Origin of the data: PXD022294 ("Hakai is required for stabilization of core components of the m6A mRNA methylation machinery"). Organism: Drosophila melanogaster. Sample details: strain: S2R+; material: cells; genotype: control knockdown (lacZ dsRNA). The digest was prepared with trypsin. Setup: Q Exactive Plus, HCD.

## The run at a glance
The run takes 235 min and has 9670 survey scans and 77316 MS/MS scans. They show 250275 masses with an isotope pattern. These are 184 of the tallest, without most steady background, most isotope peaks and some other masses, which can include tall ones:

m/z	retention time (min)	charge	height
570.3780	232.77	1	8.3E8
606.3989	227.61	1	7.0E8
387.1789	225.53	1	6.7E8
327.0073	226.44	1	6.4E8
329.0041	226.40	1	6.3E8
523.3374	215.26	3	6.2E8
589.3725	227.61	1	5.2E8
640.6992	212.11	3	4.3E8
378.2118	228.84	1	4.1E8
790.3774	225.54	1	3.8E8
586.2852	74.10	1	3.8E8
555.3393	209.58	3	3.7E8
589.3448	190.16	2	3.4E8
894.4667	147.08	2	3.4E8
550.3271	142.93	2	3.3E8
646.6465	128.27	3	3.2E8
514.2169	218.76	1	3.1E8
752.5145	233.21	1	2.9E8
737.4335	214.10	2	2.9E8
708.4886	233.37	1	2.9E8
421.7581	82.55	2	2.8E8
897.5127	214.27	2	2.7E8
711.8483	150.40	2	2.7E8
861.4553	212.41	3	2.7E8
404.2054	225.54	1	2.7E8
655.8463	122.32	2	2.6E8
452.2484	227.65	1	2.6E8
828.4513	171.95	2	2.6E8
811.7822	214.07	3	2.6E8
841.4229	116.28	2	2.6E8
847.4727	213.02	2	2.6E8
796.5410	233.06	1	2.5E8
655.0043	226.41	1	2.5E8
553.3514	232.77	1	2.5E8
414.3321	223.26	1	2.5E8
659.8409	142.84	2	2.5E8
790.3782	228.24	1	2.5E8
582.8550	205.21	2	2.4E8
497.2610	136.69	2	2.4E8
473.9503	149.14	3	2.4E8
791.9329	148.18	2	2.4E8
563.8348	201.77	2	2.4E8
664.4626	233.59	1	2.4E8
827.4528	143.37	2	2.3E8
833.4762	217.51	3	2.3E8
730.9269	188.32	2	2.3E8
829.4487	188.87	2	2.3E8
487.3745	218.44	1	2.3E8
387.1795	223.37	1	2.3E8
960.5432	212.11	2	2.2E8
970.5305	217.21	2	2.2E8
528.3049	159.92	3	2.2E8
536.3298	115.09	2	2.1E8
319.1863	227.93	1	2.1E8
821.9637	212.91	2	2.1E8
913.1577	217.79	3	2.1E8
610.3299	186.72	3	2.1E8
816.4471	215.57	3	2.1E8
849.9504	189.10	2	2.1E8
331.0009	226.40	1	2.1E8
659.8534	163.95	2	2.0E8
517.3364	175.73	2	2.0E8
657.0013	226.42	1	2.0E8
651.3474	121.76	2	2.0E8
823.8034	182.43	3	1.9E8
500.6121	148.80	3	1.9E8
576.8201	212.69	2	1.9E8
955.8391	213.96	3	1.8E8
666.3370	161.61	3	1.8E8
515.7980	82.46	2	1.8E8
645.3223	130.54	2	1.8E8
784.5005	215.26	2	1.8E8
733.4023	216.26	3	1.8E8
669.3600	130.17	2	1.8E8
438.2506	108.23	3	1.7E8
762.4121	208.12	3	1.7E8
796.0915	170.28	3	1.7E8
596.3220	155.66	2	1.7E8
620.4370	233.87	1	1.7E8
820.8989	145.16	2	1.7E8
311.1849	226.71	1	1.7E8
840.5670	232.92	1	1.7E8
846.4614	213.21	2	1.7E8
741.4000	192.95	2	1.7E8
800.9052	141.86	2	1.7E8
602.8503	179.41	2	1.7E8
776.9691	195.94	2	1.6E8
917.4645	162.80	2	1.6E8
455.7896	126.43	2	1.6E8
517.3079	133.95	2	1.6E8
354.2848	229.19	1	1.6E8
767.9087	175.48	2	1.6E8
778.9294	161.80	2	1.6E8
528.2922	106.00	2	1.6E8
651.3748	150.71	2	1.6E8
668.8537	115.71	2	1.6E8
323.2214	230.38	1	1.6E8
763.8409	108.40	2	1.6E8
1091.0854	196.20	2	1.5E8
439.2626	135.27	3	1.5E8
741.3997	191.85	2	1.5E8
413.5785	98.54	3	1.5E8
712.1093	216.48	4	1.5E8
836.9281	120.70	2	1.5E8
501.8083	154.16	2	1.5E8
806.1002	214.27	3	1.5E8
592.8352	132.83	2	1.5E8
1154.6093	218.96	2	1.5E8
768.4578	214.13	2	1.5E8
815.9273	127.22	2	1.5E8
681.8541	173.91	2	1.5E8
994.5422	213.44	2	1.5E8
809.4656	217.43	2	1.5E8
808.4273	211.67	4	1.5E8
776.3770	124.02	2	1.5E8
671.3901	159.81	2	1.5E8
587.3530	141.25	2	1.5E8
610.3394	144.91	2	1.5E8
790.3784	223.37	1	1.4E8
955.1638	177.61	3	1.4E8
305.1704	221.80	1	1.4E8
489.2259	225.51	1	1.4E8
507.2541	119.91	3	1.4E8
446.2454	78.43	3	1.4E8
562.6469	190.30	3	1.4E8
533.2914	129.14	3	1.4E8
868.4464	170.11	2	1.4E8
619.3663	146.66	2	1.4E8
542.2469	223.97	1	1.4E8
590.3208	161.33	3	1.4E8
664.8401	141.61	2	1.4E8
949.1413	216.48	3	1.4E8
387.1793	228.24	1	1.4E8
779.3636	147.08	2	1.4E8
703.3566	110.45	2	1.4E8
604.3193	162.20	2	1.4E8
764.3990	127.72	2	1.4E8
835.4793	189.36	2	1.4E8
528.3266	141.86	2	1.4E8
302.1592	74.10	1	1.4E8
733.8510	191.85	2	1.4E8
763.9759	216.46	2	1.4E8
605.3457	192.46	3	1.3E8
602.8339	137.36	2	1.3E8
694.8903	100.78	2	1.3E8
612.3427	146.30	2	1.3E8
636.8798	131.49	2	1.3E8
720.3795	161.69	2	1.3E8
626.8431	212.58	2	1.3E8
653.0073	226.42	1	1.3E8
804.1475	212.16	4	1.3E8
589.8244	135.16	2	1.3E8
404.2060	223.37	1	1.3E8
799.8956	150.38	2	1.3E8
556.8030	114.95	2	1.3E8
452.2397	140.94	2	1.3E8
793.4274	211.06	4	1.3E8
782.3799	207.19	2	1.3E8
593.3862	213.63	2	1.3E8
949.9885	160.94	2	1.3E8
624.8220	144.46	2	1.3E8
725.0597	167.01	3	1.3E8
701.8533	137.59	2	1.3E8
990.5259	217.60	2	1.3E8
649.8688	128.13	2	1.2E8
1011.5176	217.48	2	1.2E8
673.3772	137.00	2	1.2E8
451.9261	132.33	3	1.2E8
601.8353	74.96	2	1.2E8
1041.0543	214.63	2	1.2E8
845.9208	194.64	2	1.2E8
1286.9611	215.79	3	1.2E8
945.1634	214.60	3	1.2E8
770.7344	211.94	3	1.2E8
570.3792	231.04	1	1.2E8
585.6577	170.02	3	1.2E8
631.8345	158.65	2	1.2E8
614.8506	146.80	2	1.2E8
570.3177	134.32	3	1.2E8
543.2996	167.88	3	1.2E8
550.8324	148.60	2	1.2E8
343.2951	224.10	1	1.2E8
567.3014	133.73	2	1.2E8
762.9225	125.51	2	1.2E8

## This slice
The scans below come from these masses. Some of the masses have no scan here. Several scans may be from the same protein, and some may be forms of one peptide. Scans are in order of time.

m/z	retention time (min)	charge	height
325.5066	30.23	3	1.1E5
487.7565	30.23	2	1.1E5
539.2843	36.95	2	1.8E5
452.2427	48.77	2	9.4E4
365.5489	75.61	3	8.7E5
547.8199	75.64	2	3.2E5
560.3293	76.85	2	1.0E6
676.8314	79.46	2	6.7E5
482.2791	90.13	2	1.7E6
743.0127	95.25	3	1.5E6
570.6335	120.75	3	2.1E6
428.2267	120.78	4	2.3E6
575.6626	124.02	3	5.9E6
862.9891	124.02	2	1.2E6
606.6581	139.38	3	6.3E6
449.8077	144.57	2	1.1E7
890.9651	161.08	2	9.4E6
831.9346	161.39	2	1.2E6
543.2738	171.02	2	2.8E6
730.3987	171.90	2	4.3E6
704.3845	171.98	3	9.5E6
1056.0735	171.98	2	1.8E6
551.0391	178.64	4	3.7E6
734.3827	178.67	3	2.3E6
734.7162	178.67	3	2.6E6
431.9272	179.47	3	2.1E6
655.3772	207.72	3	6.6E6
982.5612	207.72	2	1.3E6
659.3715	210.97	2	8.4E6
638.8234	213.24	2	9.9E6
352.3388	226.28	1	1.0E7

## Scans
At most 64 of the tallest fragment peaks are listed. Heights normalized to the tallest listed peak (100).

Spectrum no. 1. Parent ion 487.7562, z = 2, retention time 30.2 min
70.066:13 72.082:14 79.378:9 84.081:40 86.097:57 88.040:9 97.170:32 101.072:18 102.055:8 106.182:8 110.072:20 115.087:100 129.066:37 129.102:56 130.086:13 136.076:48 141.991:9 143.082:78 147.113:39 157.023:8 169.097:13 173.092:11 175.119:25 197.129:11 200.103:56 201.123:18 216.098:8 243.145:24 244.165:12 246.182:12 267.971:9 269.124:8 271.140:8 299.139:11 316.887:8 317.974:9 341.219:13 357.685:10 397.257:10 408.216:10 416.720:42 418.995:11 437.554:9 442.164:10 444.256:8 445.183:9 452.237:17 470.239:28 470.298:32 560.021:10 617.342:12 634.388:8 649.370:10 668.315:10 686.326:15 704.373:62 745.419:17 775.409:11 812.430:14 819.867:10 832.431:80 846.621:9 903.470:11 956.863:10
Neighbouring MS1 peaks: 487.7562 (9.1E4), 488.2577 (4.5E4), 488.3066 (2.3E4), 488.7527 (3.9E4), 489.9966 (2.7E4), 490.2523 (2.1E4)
Interpreted peaks: y1 +K 147.113; y3 +HI 397.257; y5 +GY 617.342; y6 +S 704.373; y7 +A 775.409; y8 +G 832.431; y8^2 416.720; y9 +A 903.470; y9^2 452.237; b2 +AA 143.082; b3 +G 200.103; b4 +A 271.140; y1-H2O 129.102; y1-NH3 130.086; a2 115.087; a4 243.145; int AG-CO 101.072; int AG 129.066; int GAS 216.098; int SGYH 445.183; imm(K-NH3) 84.081; imm(L/I) 86.097; imm(H) 110.072; imm(Y) 136.076
Likeliest peptide: AAGASGYHIK, 99%
From: Mediator of RNA polymerase II transcription subunit 23 (MED23, Q9W1X7)

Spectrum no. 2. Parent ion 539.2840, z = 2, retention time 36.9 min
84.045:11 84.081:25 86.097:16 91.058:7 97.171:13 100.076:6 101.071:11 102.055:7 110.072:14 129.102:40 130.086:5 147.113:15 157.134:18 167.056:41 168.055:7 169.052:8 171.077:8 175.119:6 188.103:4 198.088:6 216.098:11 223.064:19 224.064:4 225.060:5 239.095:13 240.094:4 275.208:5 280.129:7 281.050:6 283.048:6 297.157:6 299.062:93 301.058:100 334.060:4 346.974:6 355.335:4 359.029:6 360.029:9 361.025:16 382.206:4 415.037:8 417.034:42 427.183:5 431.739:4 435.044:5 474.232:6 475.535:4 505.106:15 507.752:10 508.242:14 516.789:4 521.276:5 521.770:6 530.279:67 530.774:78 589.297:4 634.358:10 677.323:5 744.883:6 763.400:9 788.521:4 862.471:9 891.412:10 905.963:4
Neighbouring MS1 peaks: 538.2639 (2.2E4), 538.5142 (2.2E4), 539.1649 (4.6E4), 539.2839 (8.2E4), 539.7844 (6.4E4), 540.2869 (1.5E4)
Interpreted peaks: no ion series assigned
Likeliest peptide: unassigned

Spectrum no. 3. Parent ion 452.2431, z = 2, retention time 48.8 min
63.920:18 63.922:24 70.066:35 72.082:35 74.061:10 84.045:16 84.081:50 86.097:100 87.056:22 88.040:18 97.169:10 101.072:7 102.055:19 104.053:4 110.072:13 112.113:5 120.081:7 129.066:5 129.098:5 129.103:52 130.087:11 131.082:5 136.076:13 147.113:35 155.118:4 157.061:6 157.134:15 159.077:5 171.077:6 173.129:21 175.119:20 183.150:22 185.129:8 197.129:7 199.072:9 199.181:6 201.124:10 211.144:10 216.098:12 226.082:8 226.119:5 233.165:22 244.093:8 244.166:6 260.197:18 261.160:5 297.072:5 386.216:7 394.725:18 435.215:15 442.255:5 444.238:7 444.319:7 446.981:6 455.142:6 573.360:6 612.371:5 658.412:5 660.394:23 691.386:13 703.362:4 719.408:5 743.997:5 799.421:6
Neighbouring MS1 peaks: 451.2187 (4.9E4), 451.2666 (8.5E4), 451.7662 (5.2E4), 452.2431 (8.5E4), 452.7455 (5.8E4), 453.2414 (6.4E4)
Interpreted peaks: y1 +K 147.113; y2 +I 260.197; y4 +AI 444.319; y5 +E 573.360; y6 +S 660.394; b2 +NE 244.093; y1-H2O 129.103; y1-NH3 130.087; y7-H2O^2 386.216; b2-H2O 226.082; a1 87.056; a2 216.098; imm(E-H2O) 84.045; imm(K-NH3) 84.081; imm(L/I) 86.097; imm(E) 102.055
Likeliest peptide: NESEAIIK, 85%
From: Mediator of RNA polymerase II transcription subunit 23 (MED23, Q9W1X7)

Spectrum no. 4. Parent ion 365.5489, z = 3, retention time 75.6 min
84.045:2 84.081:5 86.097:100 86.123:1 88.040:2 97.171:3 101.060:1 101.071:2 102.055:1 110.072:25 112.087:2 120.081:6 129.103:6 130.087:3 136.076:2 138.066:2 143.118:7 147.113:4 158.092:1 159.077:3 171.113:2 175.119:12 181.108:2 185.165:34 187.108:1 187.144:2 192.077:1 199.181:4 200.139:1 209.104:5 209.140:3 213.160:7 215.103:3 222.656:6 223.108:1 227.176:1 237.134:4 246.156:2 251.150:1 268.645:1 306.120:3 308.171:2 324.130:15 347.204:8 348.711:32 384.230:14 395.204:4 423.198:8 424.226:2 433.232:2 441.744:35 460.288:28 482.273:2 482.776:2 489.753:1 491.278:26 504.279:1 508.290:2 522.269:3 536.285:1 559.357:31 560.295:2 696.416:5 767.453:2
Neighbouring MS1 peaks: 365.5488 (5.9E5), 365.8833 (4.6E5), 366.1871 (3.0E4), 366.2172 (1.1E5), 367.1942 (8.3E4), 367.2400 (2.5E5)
Interpreted peaks: y1 +R 175.119; y2 +A 246.156; y3 +T 347.204; y4 +I 460.288; y5 +V 559.357; y6 +H 696.416; y6^2 348.711; y7 +A 767.453; y7^2 384.230; y8^2 +D 441.744; y9^2 +V 491.278; b2 +LV 213.160; b5 +DAH 536.285; b5^2 268.645; y1-NH3 158.092; y8-NH3^2 433.232; y9-H2O^2 482.273; a2 185.165; a5 508.290; int AH-CO 181.108; int VD-CO 187.108; int AH 209.104; int HV-CO 209.140; int VD 215.103; int HV 237.134; int AHV 308.171; int DAH 324.130; int VDAH 423.198; imm(L/I) 86.097; imm(D) 88.040; imm(H) 110.072; imm(R-NH3) 112.087; y9-H2O^2 iso1 482.776
Likeliest peptide: LVDAHVITAR, 99%
From: Mediator of RNA polymerase II transcription subunit 23 (MED23, Q9W1X7)

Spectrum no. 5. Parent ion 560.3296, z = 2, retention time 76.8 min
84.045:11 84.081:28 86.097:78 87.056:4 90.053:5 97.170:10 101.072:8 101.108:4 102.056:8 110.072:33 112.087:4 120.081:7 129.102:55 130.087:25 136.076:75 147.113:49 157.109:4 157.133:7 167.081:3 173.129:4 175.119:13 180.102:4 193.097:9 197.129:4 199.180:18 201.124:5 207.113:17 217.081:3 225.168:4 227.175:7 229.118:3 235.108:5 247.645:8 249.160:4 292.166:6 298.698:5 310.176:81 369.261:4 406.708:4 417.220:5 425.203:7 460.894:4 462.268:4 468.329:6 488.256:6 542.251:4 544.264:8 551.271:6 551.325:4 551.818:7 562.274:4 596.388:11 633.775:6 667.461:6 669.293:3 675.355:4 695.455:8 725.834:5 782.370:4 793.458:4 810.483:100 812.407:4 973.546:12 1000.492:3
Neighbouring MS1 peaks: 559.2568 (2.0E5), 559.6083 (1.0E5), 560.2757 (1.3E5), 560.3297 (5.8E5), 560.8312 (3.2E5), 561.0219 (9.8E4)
Interpreted peaks: y1 +K 147.113; y2 +Y 310.176; y3 +D 425.203; b3 +RVI 369.261; b4 +V 468.329; b5 +Q 596.388; b5^2 298.698; b6 +V 695.455; b7 +D 810.483; b8 +Y 973.546; y1-H2O 129.102; y1-NH3 130.087; y2-H2O 292.166; b7-NH3 793.458; a6 667.461; p-H2O^2 551.325; p-NH3^2 551.818; imm(Q-NH3) 84.045; imm(K-NH3) 84.081; imm(L/I) 86.097; imm(Q) 101.072; imm(K) 101.108; imm(R-NH3) 112.087; imm(Y) 136.076
Likeliest peptide: RVIVQVDYK, 99%
From: Mediator of RNA polymerase II transcription subunit 23 (MED23, Q9W1X7)

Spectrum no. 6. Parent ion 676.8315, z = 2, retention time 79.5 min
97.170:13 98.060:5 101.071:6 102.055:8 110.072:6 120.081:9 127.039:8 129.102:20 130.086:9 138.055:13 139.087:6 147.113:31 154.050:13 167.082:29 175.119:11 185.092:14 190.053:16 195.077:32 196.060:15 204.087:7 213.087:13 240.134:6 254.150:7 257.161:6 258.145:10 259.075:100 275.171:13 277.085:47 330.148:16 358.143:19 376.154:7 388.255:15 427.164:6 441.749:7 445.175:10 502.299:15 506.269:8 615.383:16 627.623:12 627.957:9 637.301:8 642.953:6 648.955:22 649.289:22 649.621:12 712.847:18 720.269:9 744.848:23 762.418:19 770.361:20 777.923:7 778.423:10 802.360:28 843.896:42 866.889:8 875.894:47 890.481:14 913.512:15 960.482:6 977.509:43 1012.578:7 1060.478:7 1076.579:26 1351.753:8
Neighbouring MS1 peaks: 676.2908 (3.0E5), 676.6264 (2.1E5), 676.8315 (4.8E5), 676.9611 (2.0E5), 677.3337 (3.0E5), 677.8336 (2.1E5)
Interpreted peaks: y1 +K 147.113; y2 +Q 275.171; y3 +L 388.255; y4 +N 502.299; y5 +L 615.383; y6 +M(+15.99) 762.418; y7 +Q 890.481; y8 +S 977.509; y9 +V 1076.579; b2 +EM(+15.99) 277.085; b3 +V 376.154; y1-H2O 129.102; y1-NH3 130.086; y2-H2O 257.161; y2-NH3 258.145; y8-CH4SO 913.512; y8-NH3 960.482; y9-CH4SO 1012.578; b2-CH4SO 213.087; b2-H2O 259.075; b3-H2O 358.143; b4-H2O 445.175; b6-H2O 720.269; b9-H2O 1060.478; a1 102.055; imm(Q) 101.071
Likeliest peptide: EM(+15.99)VSQM(+15.99)LNLQK, 99%
From: Mediator of RNA polymerase II transcription subunit 23 (MED23, Q9W1X7)

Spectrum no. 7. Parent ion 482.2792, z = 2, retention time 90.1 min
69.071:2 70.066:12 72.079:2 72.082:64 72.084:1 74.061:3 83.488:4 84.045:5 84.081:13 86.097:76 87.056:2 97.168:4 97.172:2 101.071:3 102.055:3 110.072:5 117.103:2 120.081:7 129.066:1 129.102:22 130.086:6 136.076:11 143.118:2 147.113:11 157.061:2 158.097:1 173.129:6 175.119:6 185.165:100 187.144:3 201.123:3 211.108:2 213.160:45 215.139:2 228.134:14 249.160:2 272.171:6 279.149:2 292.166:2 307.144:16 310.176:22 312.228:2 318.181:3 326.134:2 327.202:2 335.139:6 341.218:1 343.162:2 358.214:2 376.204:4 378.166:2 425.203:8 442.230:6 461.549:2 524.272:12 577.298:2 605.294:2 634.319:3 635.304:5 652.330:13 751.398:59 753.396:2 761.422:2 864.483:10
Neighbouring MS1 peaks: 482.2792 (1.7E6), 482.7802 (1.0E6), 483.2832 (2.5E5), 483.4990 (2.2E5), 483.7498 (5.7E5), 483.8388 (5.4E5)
Compared with scan 5, the neutral mass is about 156.10 Da lighter. Shared peaks include that scan's y1, y2 and y3. Shifted by that mass: scan 5's b3 to 213.160 (b2 here), b4 to 312.228 (b3 here).
Interpreted peaks: y1 +K 147.113; y2 +Y 310.176; y3 +D 425.203; y4 +V 524.272; y5 +Q 652.330; y6 +V 751.398; y6^2 376.204; y7 +I 864.483; b2 +VI 213.160; b3 +V 312.228; y1-H2O 129.102; y1-NH3 130.086; y2-H2O 292.166; y5-H2O 634.319; y5-NH3 635.304; a2 185.165; int VQ 228.134; int VQV 327.202; int IVQ 341.218; int QVD 343.162; int VDY 378.166; int VQVD 442.230; imm(V) 72.082; imm(Q-NH3) 84.045; imm(K-NH3) 84.081; imm(L/I) 86.097; imm(Q) 101.071; imm(Y) 136.076
Likeliest peptide: VIVQVDYK, 99%
From: Mediator of RNA polymerase II transcription subunit 23 (MED23, Q9W1X7)

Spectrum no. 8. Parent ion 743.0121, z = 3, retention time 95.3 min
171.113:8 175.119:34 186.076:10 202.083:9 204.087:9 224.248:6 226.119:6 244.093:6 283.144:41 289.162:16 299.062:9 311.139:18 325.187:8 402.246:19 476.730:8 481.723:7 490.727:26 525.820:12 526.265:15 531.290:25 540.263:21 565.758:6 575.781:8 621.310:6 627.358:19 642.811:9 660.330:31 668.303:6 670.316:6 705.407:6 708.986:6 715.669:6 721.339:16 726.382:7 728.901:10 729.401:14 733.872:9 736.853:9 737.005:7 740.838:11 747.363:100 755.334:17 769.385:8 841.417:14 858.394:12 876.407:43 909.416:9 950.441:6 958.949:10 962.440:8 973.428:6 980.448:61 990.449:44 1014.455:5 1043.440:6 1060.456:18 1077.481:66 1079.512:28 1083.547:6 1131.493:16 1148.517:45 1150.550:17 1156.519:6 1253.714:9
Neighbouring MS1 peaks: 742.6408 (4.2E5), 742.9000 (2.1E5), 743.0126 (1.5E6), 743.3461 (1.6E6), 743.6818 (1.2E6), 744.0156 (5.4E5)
Interpreted peaks: y1 +R 175.119; y2 +N 289.162; y3 +L 402.246; y4 +E 531.290; y5 +E 660.330; y6 +S 747.363; y7 +E 876.407; y8 +N 990.449; y9 +S 1077.481; y10 +A 1148.517; y14^2 736.853; y18^2 958.949; b2 +YF 311.139; b5 +NDK 668.303; b6 +S 755.334; b8 +PG 909.416; b9 +A 980.448; b9^2 490.727; b10 +V 1079.512; b10^2 540.263; b11 +A 1150.550; b11^2 575.781; b14^2 +SNE 740.838; y7-H2O 858.394; y8-NH3 973.428; y9-NH3 1060.456; y10-NH3 1131.493; y10-H2O^2 565.758; y18-NH3^2 950.441; b9-H2O 962.440; b9-H2O^2 481.723; a2 283.144; p-H2O^3 737.005; int AV 171.113; int SN 202.083; int PGA 226.119; int NE 244.093; int PGAV 325.187
Likeliest peptide: YFNDKSPGAVASNESEELNR, 99%
From: Mediator of RNA polymerase II transcription subunit 23 (MED23, Q9W1X7)

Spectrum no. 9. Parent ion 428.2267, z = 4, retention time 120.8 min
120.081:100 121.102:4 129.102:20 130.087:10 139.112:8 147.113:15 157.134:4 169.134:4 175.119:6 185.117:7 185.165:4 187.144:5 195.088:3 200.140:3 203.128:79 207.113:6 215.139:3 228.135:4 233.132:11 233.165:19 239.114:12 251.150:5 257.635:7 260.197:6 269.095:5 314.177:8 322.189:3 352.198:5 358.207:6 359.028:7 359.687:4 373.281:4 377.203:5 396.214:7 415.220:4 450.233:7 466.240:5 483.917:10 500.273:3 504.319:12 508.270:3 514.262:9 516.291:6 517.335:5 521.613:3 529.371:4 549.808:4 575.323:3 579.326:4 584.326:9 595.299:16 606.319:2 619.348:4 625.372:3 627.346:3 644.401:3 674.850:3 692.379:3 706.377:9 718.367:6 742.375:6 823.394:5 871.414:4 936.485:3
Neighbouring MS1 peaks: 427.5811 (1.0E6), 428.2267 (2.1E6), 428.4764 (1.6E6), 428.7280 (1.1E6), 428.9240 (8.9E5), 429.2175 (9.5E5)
Interpreted peaks: y1 +K 147.113; y3 +TE 377.203; y4 +H 514.262; y4^2 257.635; y5 +I 627.346; y5^2 314.177; y6 +D 742.375; y7 +E 871.414; y10^2 +LNL 606.319; y11^2 +H 674.850; y11^3 450.233; y12^3 +T 483.917; y13^3 +I 521.613; y1-H2O 129.102; y1-NH3 130.087; a2 233.165; int ITH 352.198; int THLN 466.240; imm(F) 120.081
Likeliest peptide: FITHLNLEDIHTEK, 99%
From: Mediator of RNA polymerase II transcription subunit 23 (MED23, Q9W1X7)

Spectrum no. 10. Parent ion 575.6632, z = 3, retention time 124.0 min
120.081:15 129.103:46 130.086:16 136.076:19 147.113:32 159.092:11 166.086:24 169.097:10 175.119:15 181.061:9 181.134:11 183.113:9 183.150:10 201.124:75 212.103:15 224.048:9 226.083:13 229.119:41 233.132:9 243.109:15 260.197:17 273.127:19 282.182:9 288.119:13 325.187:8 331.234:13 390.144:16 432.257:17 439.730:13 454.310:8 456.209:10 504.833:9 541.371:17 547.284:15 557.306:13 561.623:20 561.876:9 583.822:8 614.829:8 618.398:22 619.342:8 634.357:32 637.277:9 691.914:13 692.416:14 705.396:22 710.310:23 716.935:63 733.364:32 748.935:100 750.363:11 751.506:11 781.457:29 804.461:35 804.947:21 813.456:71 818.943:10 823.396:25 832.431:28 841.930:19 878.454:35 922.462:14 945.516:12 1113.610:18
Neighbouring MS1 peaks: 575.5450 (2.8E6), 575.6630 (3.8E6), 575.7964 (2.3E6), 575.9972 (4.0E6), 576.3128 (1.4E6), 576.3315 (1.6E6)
Interpreted peaks: y1 +K 147.113; y2 +L 260.197; y3 +A 331.234; y5 +PI 541.371; y7 +PL 751.506; y8^2 +R 454.310; y9^2 +T 504.833; y11^2 +NI 618.398; y12^2 +M(+15.99) 691.914; y13^2 +N 748.935; y14^2 +E 813.456; b2 +VE 229.119; y1-H2O 129.103; y1-NH3 130.086; y13-CH4SO^2 716.935; y14-CH4SO^2 781.457; y14-NH3^2 804.947; a2 201.124; int PIA 282.182; y12^2 iso1 692.416
Likeliest peptide: VENM(+15.99)NITRPLPIALK, 99%
From: Mediator of RNA polymerase II transcription subunit 23 (MED23, Q9W1X7)
Probably mixed in: NQM(+15.99)ILPDDKNPAIVWDKER, 4+, precursor 575.29. Ions: y1 175.119; b2 243.109; b3 390.144; y3 432.257; y4 547.284; y5 733.364; y6 832.431; y7 945.516; y9 1113.610

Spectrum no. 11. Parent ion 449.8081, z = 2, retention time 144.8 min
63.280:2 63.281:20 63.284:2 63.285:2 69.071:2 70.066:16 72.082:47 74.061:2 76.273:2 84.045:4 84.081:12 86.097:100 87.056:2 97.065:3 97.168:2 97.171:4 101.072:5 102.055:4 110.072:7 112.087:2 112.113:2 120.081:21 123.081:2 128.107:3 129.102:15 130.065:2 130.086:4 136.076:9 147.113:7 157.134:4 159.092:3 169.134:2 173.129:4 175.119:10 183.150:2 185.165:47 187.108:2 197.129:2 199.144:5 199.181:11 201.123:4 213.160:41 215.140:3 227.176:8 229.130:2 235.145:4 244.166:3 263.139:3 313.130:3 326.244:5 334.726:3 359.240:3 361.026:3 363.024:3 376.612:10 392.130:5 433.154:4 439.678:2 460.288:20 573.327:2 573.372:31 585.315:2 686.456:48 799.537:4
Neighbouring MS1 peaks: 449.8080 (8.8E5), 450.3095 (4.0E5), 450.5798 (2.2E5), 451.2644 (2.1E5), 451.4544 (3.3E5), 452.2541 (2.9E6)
Interpreted peaks: y1 +R 175.119; y3 +LA 359.240; y4 +T 460.288; y5 +L 573.372; y6 +I 686.456; y7 +L 799.537; b2 +VL 213.160; b3 +I 326.244; y2-NH3 229.130; y6-H2O^2 334.726; a2 185.165; int LT-H2O 197.129; int LI-CO 199.181; int LT 215.140; int LI 227.176; imm(V) 72.082; imm(T) 74.061; imm(L/I) 86.097; imm(R-NH3) 112.087
Likeliest peptide: VLILTLAR, 99%
From: Mediator of RNA polymerase II transcription subunit 23 (MED23, Q9W1X7)

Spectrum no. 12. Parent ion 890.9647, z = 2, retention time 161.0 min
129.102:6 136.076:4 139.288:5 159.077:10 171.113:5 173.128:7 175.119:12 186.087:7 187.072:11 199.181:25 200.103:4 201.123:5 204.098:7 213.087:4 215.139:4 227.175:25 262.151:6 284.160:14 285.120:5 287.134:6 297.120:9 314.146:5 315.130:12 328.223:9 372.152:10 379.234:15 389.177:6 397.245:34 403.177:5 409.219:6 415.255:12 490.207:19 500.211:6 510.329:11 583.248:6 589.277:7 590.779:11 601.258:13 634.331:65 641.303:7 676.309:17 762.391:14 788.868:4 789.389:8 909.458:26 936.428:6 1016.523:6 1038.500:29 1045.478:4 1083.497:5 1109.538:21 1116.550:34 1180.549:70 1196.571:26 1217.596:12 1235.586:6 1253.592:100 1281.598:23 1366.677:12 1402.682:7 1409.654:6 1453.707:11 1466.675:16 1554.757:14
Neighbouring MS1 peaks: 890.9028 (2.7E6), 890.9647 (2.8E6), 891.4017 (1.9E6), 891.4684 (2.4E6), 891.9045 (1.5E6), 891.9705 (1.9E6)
Interpreted peaks: y1 +R 175.119; y2 +S 262.151; y3 +F 409.219; y5 +PQ 634.331; y6 +Q 762.391; y7 +F 909.458; y8 +E 1038.500; y9 +A 1109.538; y10 +S 1196.571; y11 +G 1253.592; y12 +I 1366.677; y13 +S 1453.707; y14 +T 1554.757; b2 +LI 227.175; b3 +T 328.223; b4 +S 415.255; y11-H2O 1235.586; b4-H2O 397.245; b5-H2O 510.329; a2 199.181; int SA 159.077; int IG 171.113; int SI-CO 173.128; int SI 201.123; int IT 215.139
Likeliest peptide: LITSIGSAEFQPQFSR, 99%
From: Mediator of RNA polymerase II transcription subunit 23 (MED23, Q9W1X7)
Probably mixed in: DAQGQTPFM(+15.99)LSVSC(+125.05)R, 2+, precursor 890.90. Ions: b2 187.072; b3 315.130; b4 372.152; y2 403.177; y3 490.207; b5 500.211; y4 589.277; b6 601.258; y5 676.309; y6 789.389; y7 936.428; y8 1083.497; y9 1180.549; y10 1281.598; y11 1409.654; y12 1466.675

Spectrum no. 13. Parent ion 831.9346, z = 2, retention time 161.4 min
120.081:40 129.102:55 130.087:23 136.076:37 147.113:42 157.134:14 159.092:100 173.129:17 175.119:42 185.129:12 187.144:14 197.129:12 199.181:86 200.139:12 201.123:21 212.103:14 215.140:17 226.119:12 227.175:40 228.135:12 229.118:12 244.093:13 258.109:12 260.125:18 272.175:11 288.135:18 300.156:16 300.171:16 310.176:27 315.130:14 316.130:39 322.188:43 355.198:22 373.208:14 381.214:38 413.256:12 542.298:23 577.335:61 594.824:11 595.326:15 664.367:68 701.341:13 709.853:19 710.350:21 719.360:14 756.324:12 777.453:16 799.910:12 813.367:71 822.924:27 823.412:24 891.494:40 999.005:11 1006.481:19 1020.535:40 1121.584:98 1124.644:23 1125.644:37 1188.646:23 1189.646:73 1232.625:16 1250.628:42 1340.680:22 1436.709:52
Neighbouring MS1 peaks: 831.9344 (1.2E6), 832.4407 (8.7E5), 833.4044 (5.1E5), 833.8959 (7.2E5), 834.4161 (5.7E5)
Interpreted peaks: y1 +K 147.113; y2 +Y 310.176; y3 +A 381.214; y5 +PV 577.335; y6 +S 664.367; y7 +I 777.453; y8 +N 891.494; y9 +E 1020.535; y10 +T 1121.584; y11 +E 1250.628; y12 +W 1436.709; b2 +II 227.175; b3 +W 413.256; b4 +E 542.298; y1-H2O 129.102; y1-NH3 130.087; y11-H2O 1232.625; y12-H2O^2 709.853; y12-NH3^2 710.350; a2 199.181; int IS-CO 173.129; int PV 197.129; int NI-CO 200.139; int IS 201.123; int NI 228.135; int EN 244.093; int IW-CO 272.175; int WE-CO 288.135; int IW 300.171; int WE 316.130; int SPVA 355.198; imm(Y) 136.076; imm(W) 159.092
Likeliest peptide: IIWETENISPVAYK, 90%
From: Mediator of RNA polymerase II transcription subunit 23 (MED23, Q9W1X7)

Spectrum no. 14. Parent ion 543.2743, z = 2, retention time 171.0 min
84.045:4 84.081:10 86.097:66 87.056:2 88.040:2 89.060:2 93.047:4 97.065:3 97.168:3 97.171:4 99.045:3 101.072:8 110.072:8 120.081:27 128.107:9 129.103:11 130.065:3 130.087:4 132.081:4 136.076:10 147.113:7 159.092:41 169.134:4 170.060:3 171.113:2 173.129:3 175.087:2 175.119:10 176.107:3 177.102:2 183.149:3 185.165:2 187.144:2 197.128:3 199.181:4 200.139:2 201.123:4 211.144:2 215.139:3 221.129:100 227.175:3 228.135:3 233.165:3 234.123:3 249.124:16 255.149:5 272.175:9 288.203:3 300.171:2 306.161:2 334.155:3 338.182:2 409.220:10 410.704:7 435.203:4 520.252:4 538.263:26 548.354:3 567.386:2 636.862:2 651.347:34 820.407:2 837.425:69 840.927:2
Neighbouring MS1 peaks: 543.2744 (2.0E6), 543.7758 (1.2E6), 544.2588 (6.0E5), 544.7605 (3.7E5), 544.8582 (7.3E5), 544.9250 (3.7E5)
Interpreted peaks: y1 +R 175.119; y3 +SF 409.220; y4 +E 538.263; y5 +I 651.347; y6 +W 837.425; b2 +TF 249.124; b3 +W 435.203; y4-H2O 520.252; y6-NH3 820.407; y6-NH3^2 410.704; a2 221.129; int WI-CO 272.175; int WI 300.171; int FW-CO 306.161; int FW 334.155; imm(E-H2O) 84.045; imm(L/I) 86.097; imm(F) 120.081; imm(W) 159.092
Likeliest peptide: TFWIESFR, 99%
From: Mediator of RNA polymerase II transcription subunit 23 (MED23, Q9W1X7)

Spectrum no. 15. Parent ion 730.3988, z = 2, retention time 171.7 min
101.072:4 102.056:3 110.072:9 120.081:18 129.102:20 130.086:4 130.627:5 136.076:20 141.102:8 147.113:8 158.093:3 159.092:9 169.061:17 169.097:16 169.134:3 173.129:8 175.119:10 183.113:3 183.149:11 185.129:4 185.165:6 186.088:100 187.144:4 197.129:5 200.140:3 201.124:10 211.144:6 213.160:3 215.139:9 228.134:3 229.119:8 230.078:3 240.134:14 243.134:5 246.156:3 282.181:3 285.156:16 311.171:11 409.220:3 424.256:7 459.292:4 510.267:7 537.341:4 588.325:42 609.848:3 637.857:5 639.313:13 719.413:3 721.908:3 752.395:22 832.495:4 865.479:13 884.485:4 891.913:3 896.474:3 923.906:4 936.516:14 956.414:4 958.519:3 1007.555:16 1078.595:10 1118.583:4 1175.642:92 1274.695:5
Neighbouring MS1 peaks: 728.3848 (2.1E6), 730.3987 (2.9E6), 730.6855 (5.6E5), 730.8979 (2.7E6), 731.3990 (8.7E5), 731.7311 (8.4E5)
Interpreted peaks: y1 +R 175.119; y2 +A 246.156; y3 +Y 409.220; y4 +T 510.267; y5 +E 639.313; y6 +L 752.395; y7 +L 865.479; y8 +A 936.516; y9 +A 1007.555; y10 +A 1078.595; y11 +P 1175.642; y11^2 588.325; y12^2 +V 637.857; b2 +GQ 186.088; b3 +V 285.156; b2-NH3 169.061; a2 158.093; int PA-CO 141.102; int PA 169.097; int VP-CO 169.134; int AL 185.129; int VP 197.129; int QV-CO 200.140; int LE-CO 215.139; int QV 228.134; int PAA 240.134; int LE 243.134; int PAAA 311.171; int PAAAL 424.256; int PAAALL 537.341; imm(Q) 101.072; imm(E) 102.056; imm(Y) 136.076
Likeliest peptide: GQVPAAALLETYAR, 99%
From: Mediator of RNA polymerase II transcription subunit 23 (MED23, Q9W1X7)

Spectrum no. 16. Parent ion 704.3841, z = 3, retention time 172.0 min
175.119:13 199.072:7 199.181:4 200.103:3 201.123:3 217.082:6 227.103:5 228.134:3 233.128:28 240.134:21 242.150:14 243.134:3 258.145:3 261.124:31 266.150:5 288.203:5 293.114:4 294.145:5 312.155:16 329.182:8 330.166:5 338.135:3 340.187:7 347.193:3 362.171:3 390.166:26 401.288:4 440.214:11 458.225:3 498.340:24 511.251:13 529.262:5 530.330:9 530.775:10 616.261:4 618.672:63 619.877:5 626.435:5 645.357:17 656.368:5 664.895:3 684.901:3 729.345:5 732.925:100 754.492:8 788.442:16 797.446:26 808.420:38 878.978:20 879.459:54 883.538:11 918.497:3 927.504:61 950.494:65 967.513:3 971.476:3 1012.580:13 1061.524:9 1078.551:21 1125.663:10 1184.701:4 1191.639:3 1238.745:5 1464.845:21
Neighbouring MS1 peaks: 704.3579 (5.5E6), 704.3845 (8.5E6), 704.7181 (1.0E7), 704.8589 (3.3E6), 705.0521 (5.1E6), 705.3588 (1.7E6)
Interpreted peaks: y1 +R 175.119; y2 +L 288.203; y3 +L 401.288; y4 +P 498.340; y5 +K 626.435; y6 +Q 754.492; y7 +E 883.538; y8 +E 1012.580; y9 +L 1125.663; y10 +L 1238.745; y10^2 619.877; y12 +PE 1464.845; y12^2 732.925; y13^2 +E 797.446; y14^2 +Y 878.978; y15^2 +P 927.504; y15^3 618.672; y16^3 +L 656.368; b3 +GSL 258.145; y13-H2O^2 788.442; y15-H2O^2 918.497; b3-H2O 240.134; int SL 201.123; int EP 227.103; int PY-CO 233.128; int EL 243.134; int PY 261.124; int YE 293.114; int PEL 340.187; int PYE 390.166; int PYEPE 616.261; int PYEPEL 729.345
Likeliest peptide: GSLPYEPELLEEQKPLLR, 99%
From: Mediator of RNA polymerase II transcription subunit 23 (MED23, Q9W1X7)
Probably mixed in: ESLQAAYDELLR, 2+, precursor 704.36. Ions: b2 217.082; b3 330.166; b4 458.225; b5 529.262; y4 530.330; y5 645.357; y6 808.420; y7 879.459; y8 950.494; y9 1078.551; y10 1191.639

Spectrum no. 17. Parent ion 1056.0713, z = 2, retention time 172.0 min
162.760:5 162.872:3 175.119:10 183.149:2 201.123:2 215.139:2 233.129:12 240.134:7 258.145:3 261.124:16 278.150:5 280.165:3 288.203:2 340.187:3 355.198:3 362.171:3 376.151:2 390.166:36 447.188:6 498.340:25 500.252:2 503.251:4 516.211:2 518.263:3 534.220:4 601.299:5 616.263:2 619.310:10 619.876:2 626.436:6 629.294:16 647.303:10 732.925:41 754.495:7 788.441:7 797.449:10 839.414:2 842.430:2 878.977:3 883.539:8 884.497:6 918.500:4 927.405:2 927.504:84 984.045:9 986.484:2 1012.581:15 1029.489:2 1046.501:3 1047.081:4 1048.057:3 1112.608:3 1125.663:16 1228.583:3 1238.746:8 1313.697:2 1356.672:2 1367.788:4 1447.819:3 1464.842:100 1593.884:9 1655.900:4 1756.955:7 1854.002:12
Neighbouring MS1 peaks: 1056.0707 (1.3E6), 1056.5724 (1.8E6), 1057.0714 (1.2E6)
The same neutral mass as scan 16, in a different charge state and at about the same time. Shared peaks include scan 16's y9, y10, y10^2, y12, y12^2, y13^2, y14^2 and y15^2.
Interpreted peaks: y1 +R 175.119; y2 +L 288.203; y4 +PL 498.340; y5 +K 626.436; y6 +Q 754.495; y7 +E 883.539; y8 +E 1012.581; y9 +L 1125.663; y10 +L 1238.746; y10^2 619.876; y11 +E 1367.788; y12 +P 1464.842; y12^2 732.925; y13 +E 1593.884; y13^2 797.449; y14 +Y 1756.955; y14^2 878.977; y15 +P 1854.002; y15^2 927.504; y16^2 +L 984.045; b3 +GSL 258.145; b4 +P 355.198; b5 +Y 518.263; b6 +E 647.303; b9 +PEL 986.484; y12-NH3 1447.819; y13-H2O^2 788.441; y15-H2O^2 918.500; b3-H2O 240.134; b5-H2O 500.252; b6-H2O 629.294; a6 619.310; int SL 201.123; int PY-CO 233.129; int PY 261.124; int PEL 340.187; int PYE 390.166; int LPYE 503.251; int PYEPE 616.263
Likeliest peptide: GSLPYEPELLEEQKPLLR, 99%
From: Mediator of RNA polymerase II transcription subunit 23 (MED23, Q9W1X7)

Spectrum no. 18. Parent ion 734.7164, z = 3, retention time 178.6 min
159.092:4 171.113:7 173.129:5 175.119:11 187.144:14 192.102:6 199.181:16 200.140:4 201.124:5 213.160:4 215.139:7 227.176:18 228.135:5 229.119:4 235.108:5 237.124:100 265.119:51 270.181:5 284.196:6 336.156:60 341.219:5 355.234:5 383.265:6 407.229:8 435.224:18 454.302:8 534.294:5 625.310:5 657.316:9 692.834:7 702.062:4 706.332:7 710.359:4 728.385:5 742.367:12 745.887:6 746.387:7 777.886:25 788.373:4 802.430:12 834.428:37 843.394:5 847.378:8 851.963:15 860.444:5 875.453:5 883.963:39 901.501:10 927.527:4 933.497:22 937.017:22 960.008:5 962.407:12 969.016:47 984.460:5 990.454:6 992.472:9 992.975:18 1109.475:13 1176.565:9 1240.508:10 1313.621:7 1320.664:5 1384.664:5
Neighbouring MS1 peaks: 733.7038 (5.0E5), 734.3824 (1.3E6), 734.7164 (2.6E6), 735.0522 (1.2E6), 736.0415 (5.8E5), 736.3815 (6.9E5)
Interpreted peaks: y6 706.332; y7 +H 843.394; y8 +F 990.454; y10 +SV 1176.565; y11 +H 1313.621; y11^2 657.316; y12 +A 1384.664; y12^2 692.834; y13^2 +V 742.367; y14^2 +A 777.886; y15^2 +L 834.428; y16^2 +V 883.963; y17^2 +V 933.497; y18^2 +A 969.016; b2 +TY 265.119; b3 +A 336.156; b4 +V 435.224; b5 +V 534.294; y12-CH4SO 1320.664; y14-CH4SO^2 745.887; y15-CH4SO^2 802.430; y16-CH4SO^2 851.963; y16-NH3^2 875.453; y17-CH4SO^2 901.501; y18-CH4SO^2 937.017; y18-H2O^2 960.008; a2 237.124; a4 407.229; p-H2O^3 728.385; int AV 171.113; int VL 213.160; int YA 235.108; int AVV 270.181; int VLA 284.196; int LAVA 355.234; int AVVL 383.265; y14-CH4SO^2 iso1 746.387
Likeliest peptide: TYAVVLAVAHSVFHHM(+15.99)GAFK as its M+1 isotope, 98%
From: Mediator of RNA polymerase II transcription subunit 23 (MED23, Q9W1X7)

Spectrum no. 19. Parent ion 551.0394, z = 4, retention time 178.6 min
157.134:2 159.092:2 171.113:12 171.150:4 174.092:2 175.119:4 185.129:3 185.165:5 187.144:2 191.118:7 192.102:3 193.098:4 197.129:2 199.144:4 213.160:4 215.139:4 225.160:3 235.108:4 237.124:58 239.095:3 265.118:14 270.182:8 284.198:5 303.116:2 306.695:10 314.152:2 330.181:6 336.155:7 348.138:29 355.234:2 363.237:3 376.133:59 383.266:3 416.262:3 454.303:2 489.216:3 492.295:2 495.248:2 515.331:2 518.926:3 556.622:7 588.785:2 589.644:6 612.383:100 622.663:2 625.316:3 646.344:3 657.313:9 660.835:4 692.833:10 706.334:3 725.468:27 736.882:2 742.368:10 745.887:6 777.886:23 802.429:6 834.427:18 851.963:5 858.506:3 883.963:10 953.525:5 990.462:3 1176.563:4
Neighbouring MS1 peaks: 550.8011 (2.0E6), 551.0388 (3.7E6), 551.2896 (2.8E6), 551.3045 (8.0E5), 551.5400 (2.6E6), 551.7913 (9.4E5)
Interpreted peaks: y6 706.334; y8 +FH 990.462; y10 +SV 1176.563; y10^2 588.785; y11^2 +H 657.313; y12^2 +A 692.833; y13^2 +V 742.368; y13^3 495.248; y14^2 +A 777.886; y14^3 518.926; y15^2 +L 834.427; y15^3 556.622; y16^2 +V 883.963; y16^3 589.644; y17^3 +V 622.663; y18^3 +A 646.344; b2 +TY 265.118; b3 +A 336.155; y11-CH4SO^2 625.316; y12-CH4SO^2 660.835; y14-CH4SO^2 745.887; y15-CH4SO^2 802.429; y16-CH4SO^2 851.963; a2 237.124; int AVV 270.182; int VLA 284.198; int LAVA 355.234; int AVVL 383.266
Likeliest peptide: TYAVVLAVAHSVFHHM(+15.99)GAFK, 99%
From: Mediator of RNA polymerase II transcription subunit 23 (MED23, Q9W1X7)
Probably mixed in: FC(+125.05)IPVLQR, 2+, precursor 550.80. Ions: y1 175.119; b2 376.133; y3 416.262; b3 489.216; y4 515.331; y5 612.383; y6 725.468; y7 953.525

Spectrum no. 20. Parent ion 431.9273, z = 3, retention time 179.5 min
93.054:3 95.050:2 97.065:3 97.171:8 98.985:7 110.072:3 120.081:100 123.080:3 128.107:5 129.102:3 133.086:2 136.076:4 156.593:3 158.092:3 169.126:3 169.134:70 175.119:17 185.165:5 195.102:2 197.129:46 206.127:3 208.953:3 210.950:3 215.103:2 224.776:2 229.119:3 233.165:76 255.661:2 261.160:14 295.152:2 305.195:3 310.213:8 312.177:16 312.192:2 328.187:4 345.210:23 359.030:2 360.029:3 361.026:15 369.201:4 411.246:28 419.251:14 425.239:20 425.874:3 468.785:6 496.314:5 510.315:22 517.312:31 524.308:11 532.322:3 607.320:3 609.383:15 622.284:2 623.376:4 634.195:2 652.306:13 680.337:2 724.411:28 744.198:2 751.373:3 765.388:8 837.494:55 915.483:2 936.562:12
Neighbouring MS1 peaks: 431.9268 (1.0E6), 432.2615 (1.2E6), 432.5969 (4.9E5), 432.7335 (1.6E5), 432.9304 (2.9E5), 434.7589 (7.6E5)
Interpreted peaks: y1 +R 175.119; y2 +H 312.177; y2^2 156.593; y3 +V 411.246; y3^2 206.127; y4 +V 510.315; y4^2 255.661; y5 +V 609.383; y5^2 305.195; y6 +D 724.411; y7 +L 837.494; y7^2 419.251; y8 +V 936.562; y8^2 468.785; y9^2 +P 517.312; y9^3 345.210; b2 +FL 261.160; y1-NH3 158.092; y2-NH3 295.152; a2 233.165; int PV-CO 169.134; int PV 197.129; int DV 215.103; int LD 229.119; int LPV 310.213; int VLD 328.187; int PVLD 425.239; int PVLDV 524.308; int PVLDVV 623.376; imm(H) 110.072; imm(F) 120.081
Likeliest peptide: FLPVLDVVVHR, 99%
From: Mediator of RNA polymerase II transcription subunit 23 (MED23, Q9W1X7)

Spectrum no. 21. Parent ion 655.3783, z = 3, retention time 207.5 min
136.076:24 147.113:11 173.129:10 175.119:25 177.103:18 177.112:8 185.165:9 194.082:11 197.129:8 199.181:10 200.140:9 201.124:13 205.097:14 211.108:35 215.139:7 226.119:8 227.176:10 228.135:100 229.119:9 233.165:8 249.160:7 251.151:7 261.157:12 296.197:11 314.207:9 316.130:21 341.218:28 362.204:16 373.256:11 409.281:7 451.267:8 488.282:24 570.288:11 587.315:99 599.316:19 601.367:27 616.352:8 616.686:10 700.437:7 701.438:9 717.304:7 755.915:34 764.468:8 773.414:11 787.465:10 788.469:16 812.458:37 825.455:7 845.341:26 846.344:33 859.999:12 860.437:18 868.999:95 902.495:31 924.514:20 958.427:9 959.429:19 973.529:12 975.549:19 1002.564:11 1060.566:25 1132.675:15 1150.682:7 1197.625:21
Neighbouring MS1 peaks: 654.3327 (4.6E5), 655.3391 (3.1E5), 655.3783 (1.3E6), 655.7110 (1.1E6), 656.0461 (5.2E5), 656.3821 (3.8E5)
Interpreted peaks: y1 +K 147.113; y2 +N 261.157; y3 +T 362.204; y5 +PQ 587.315; y7 +SV 773.414; y9 +LS 973.529; y10 +S 1060.566; y11 +H 1197.625; y11^2 599.316; y14^2 +SLL 755.915; y15^2 +L 812.458; y16^2 +L 868.999; b2 +VQ 228.135; b3 +L 341.218; y5-NH3 570.288; y16-H2O^2 859.999; y17-NH3^2 924.514; b2-NH3 211.108; a2 200.140; int LS-CO 173.129; int VP 197.129; int LL-CO 199.181; int LS 201.124; int PQ 226.119; int LL 227.176; int LH 251.151; int LLS-H2O 296.197; int LLS 314.207; int SLLH 451.267
Likeliest peptide: VQLLSLLHSLSSVPQTNK, 99%
From: Mediator of RNA polymerase II transcription subunit 23 (MED23, Q9W1X7)

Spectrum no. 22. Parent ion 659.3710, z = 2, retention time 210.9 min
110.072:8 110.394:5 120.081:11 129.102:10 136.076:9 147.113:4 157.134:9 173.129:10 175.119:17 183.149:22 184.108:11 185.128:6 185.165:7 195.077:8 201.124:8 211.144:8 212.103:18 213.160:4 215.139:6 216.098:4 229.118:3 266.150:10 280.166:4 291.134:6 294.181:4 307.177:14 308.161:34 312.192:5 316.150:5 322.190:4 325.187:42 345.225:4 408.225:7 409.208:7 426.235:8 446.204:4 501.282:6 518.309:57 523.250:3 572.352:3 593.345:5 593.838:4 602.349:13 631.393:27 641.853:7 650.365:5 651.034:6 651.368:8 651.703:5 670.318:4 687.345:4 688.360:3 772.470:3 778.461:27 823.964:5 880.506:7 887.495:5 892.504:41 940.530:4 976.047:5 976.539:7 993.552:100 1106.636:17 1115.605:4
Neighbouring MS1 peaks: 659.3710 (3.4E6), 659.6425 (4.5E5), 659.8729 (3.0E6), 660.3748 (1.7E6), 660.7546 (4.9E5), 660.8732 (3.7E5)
Interpreted peaks: y1 +R 175.119; y2 +F 322.190; y4 +PV 518.309; y5 +L 631.393; y6 +F 778.461; y7 +N 892.504; y8 +T 993.552; y9 +I 1106.636; y10^2 +P 602.349; b2 +NP 212.103; b3 +I 325.187; b4 +T 426.235; b6 +NF 687.345; y4-NH3 501.282; y10-H2O^2 593.345; y10-NH3^2 593.838; b2-NH3 195.077; b3-H2O 307.177; b3-NH3 308.161; b4-H2O 408.225; b4-NH3 409.208; b5-NH3 523.250; b6-NH3 670.318; a2 184.108; p-H2O^2 650.365; int PI-CO 183.149; int PI 211.144; int IT 215.139; int TN 216.098; int PIT-H2O 294.181; int PIT 312.192; imm(F) 120.081
Likeliest peptide: NPITNFLPVFR, 99%
From: Mediator of RNA polymerase II transcription subunit 23 (MED23, Q9W1X7)

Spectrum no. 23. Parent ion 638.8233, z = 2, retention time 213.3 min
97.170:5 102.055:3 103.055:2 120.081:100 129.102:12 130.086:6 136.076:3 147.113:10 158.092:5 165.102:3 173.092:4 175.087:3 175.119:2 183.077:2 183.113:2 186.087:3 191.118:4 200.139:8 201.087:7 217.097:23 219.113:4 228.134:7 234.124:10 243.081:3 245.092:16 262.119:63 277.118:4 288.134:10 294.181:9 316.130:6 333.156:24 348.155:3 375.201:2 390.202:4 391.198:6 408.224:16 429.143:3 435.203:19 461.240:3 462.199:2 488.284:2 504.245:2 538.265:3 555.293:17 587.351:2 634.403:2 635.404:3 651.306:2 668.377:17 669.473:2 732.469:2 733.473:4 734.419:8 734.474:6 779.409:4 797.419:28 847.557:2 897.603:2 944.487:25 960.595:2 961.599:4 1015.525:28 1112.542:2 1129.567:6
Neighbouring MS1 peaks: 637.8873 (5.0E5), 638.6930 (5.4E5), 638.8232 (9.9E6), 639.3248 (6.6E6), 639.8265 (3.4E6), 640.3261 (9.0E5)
Interpreted peaks: y1 +K 147.113; y2 +F 294.181; y3 +N 408.224; y4 +F 555.293; y5 +L 668.377; y6 +E 797.419; y7 +F 944.487; y8 +A 1015.525; y9 +N 1129.567; b2 +FN 262.119; b3 +A 333.156; y1-H2O 129.102; y1-NH3 130.086; y3-NH3 391.198; y4-NH3 538.265; y6-H2O 779.409; b2-NH3 245.092; b3-NH3 316.130; a2 234.124; int NA-CO 158.092; int NA 186.087; int AF-CO 191.118; int AF 219.113; int FE 277.118; int AFE 348.155; int LFN 375.201; int FEL 390.202; int AFEL 461.240; int NAFE 462.199; int ELFN 504.245; imm(E) 102.055; imm(F) 120.081
Likeliest peptide: FNAFELFNFK, 99%
From: Mediator of RNA polymerase II transcription subunit 23 (MED23, Q9W1X7)

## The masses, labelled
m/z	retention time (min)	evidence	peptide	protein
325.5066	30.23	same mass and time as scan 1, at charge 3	AAGASGYHIK	MED23
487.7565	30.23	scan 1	AAGASGYHIK	MED23
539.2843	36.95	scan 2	unknown	-
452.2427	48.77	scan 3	NESEAIIK	MED23
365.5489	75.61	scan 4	LVDAHVITAR	MED23
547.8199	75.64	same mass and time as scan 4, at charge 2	LVDAHVITAR	MED23
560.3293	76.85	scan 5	RVIVQVDYK	MED23
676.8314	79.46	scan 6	EM(+15.99)VSQM(+15.99)LNLQK	MED23
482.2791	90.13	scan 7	VIVQVDYK	MED23
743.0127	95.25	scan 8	YFNDKSPGAVASNESEELNR	MED23
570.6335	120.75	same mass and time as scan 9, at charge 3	FITHLNLEDIHTEK	MED23
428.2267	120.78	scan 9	FITHLNLEDIHTEK	MED23
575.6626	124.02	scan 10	VENM(+15.99)NITRPLPIALK	MED23
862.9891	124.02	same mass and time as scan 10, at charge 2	VENM(+15.99)NITRPLPIALK	MED23
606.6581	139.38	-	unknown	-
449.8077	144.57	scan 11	VLILTLAR	MED23
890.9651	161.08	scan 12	LITSIGSAEFQPQFSR	MED23
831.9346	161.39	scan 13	IIWETENISPVAYK	MED23
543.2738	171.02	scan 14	TFWIESFR	MED23
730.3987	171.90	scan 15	GQVPAAALLETYAR	MED23
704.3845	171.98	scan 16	GSLPYEPELLEEQKPLLR	MED23
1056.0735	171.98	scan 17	GSLPYEPELLEEQKPLLR	MED23
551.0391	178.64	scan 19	TYAVVLAVAHSVFHHM(+15.99)GAFK	MED23
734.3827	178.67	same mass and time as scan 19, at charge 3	TYAVVLAVAHSVFHHM(+15.99)GAFK	MED23
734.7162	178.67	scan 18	TYAVVLAVAHSVFHHM(+15.99)GAFK as its M+1 isotope	MED23
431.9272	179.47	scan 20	FLPVLDVVVHR	MED23
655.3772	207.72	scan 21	VQLLSLLHSLSSVPQTNK	MED23
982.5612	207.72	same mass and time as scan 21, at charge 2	VQLLSLLHSLSSVPQTNK	MED23
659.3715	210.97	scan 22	NPITNFLPVFR	MED23
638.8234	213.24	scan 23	FNAFELFNFK	MED23
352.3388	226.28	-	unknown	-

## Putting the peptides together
- Scans 1, 3, 4, 5, 6, 7, 8, 9, 10, 11, 12, 13, 14, 15, 16, 17, 18, 19, 20, 21, 22 and 23: 20 peptides of Mediator of RNA polymerase II transcription subunit 23 (MED23, Q9W1X7). These scans cover residues 67-76, 85-94, 112-119, 123-131, 252-269, 279-289, 394-404, 445-459, 559-572, 624-641, 655-698, 797-810, 956-966, 1175-1184, 1194-1213, 1304-1311 and 1323-1336 of its 1439 residues.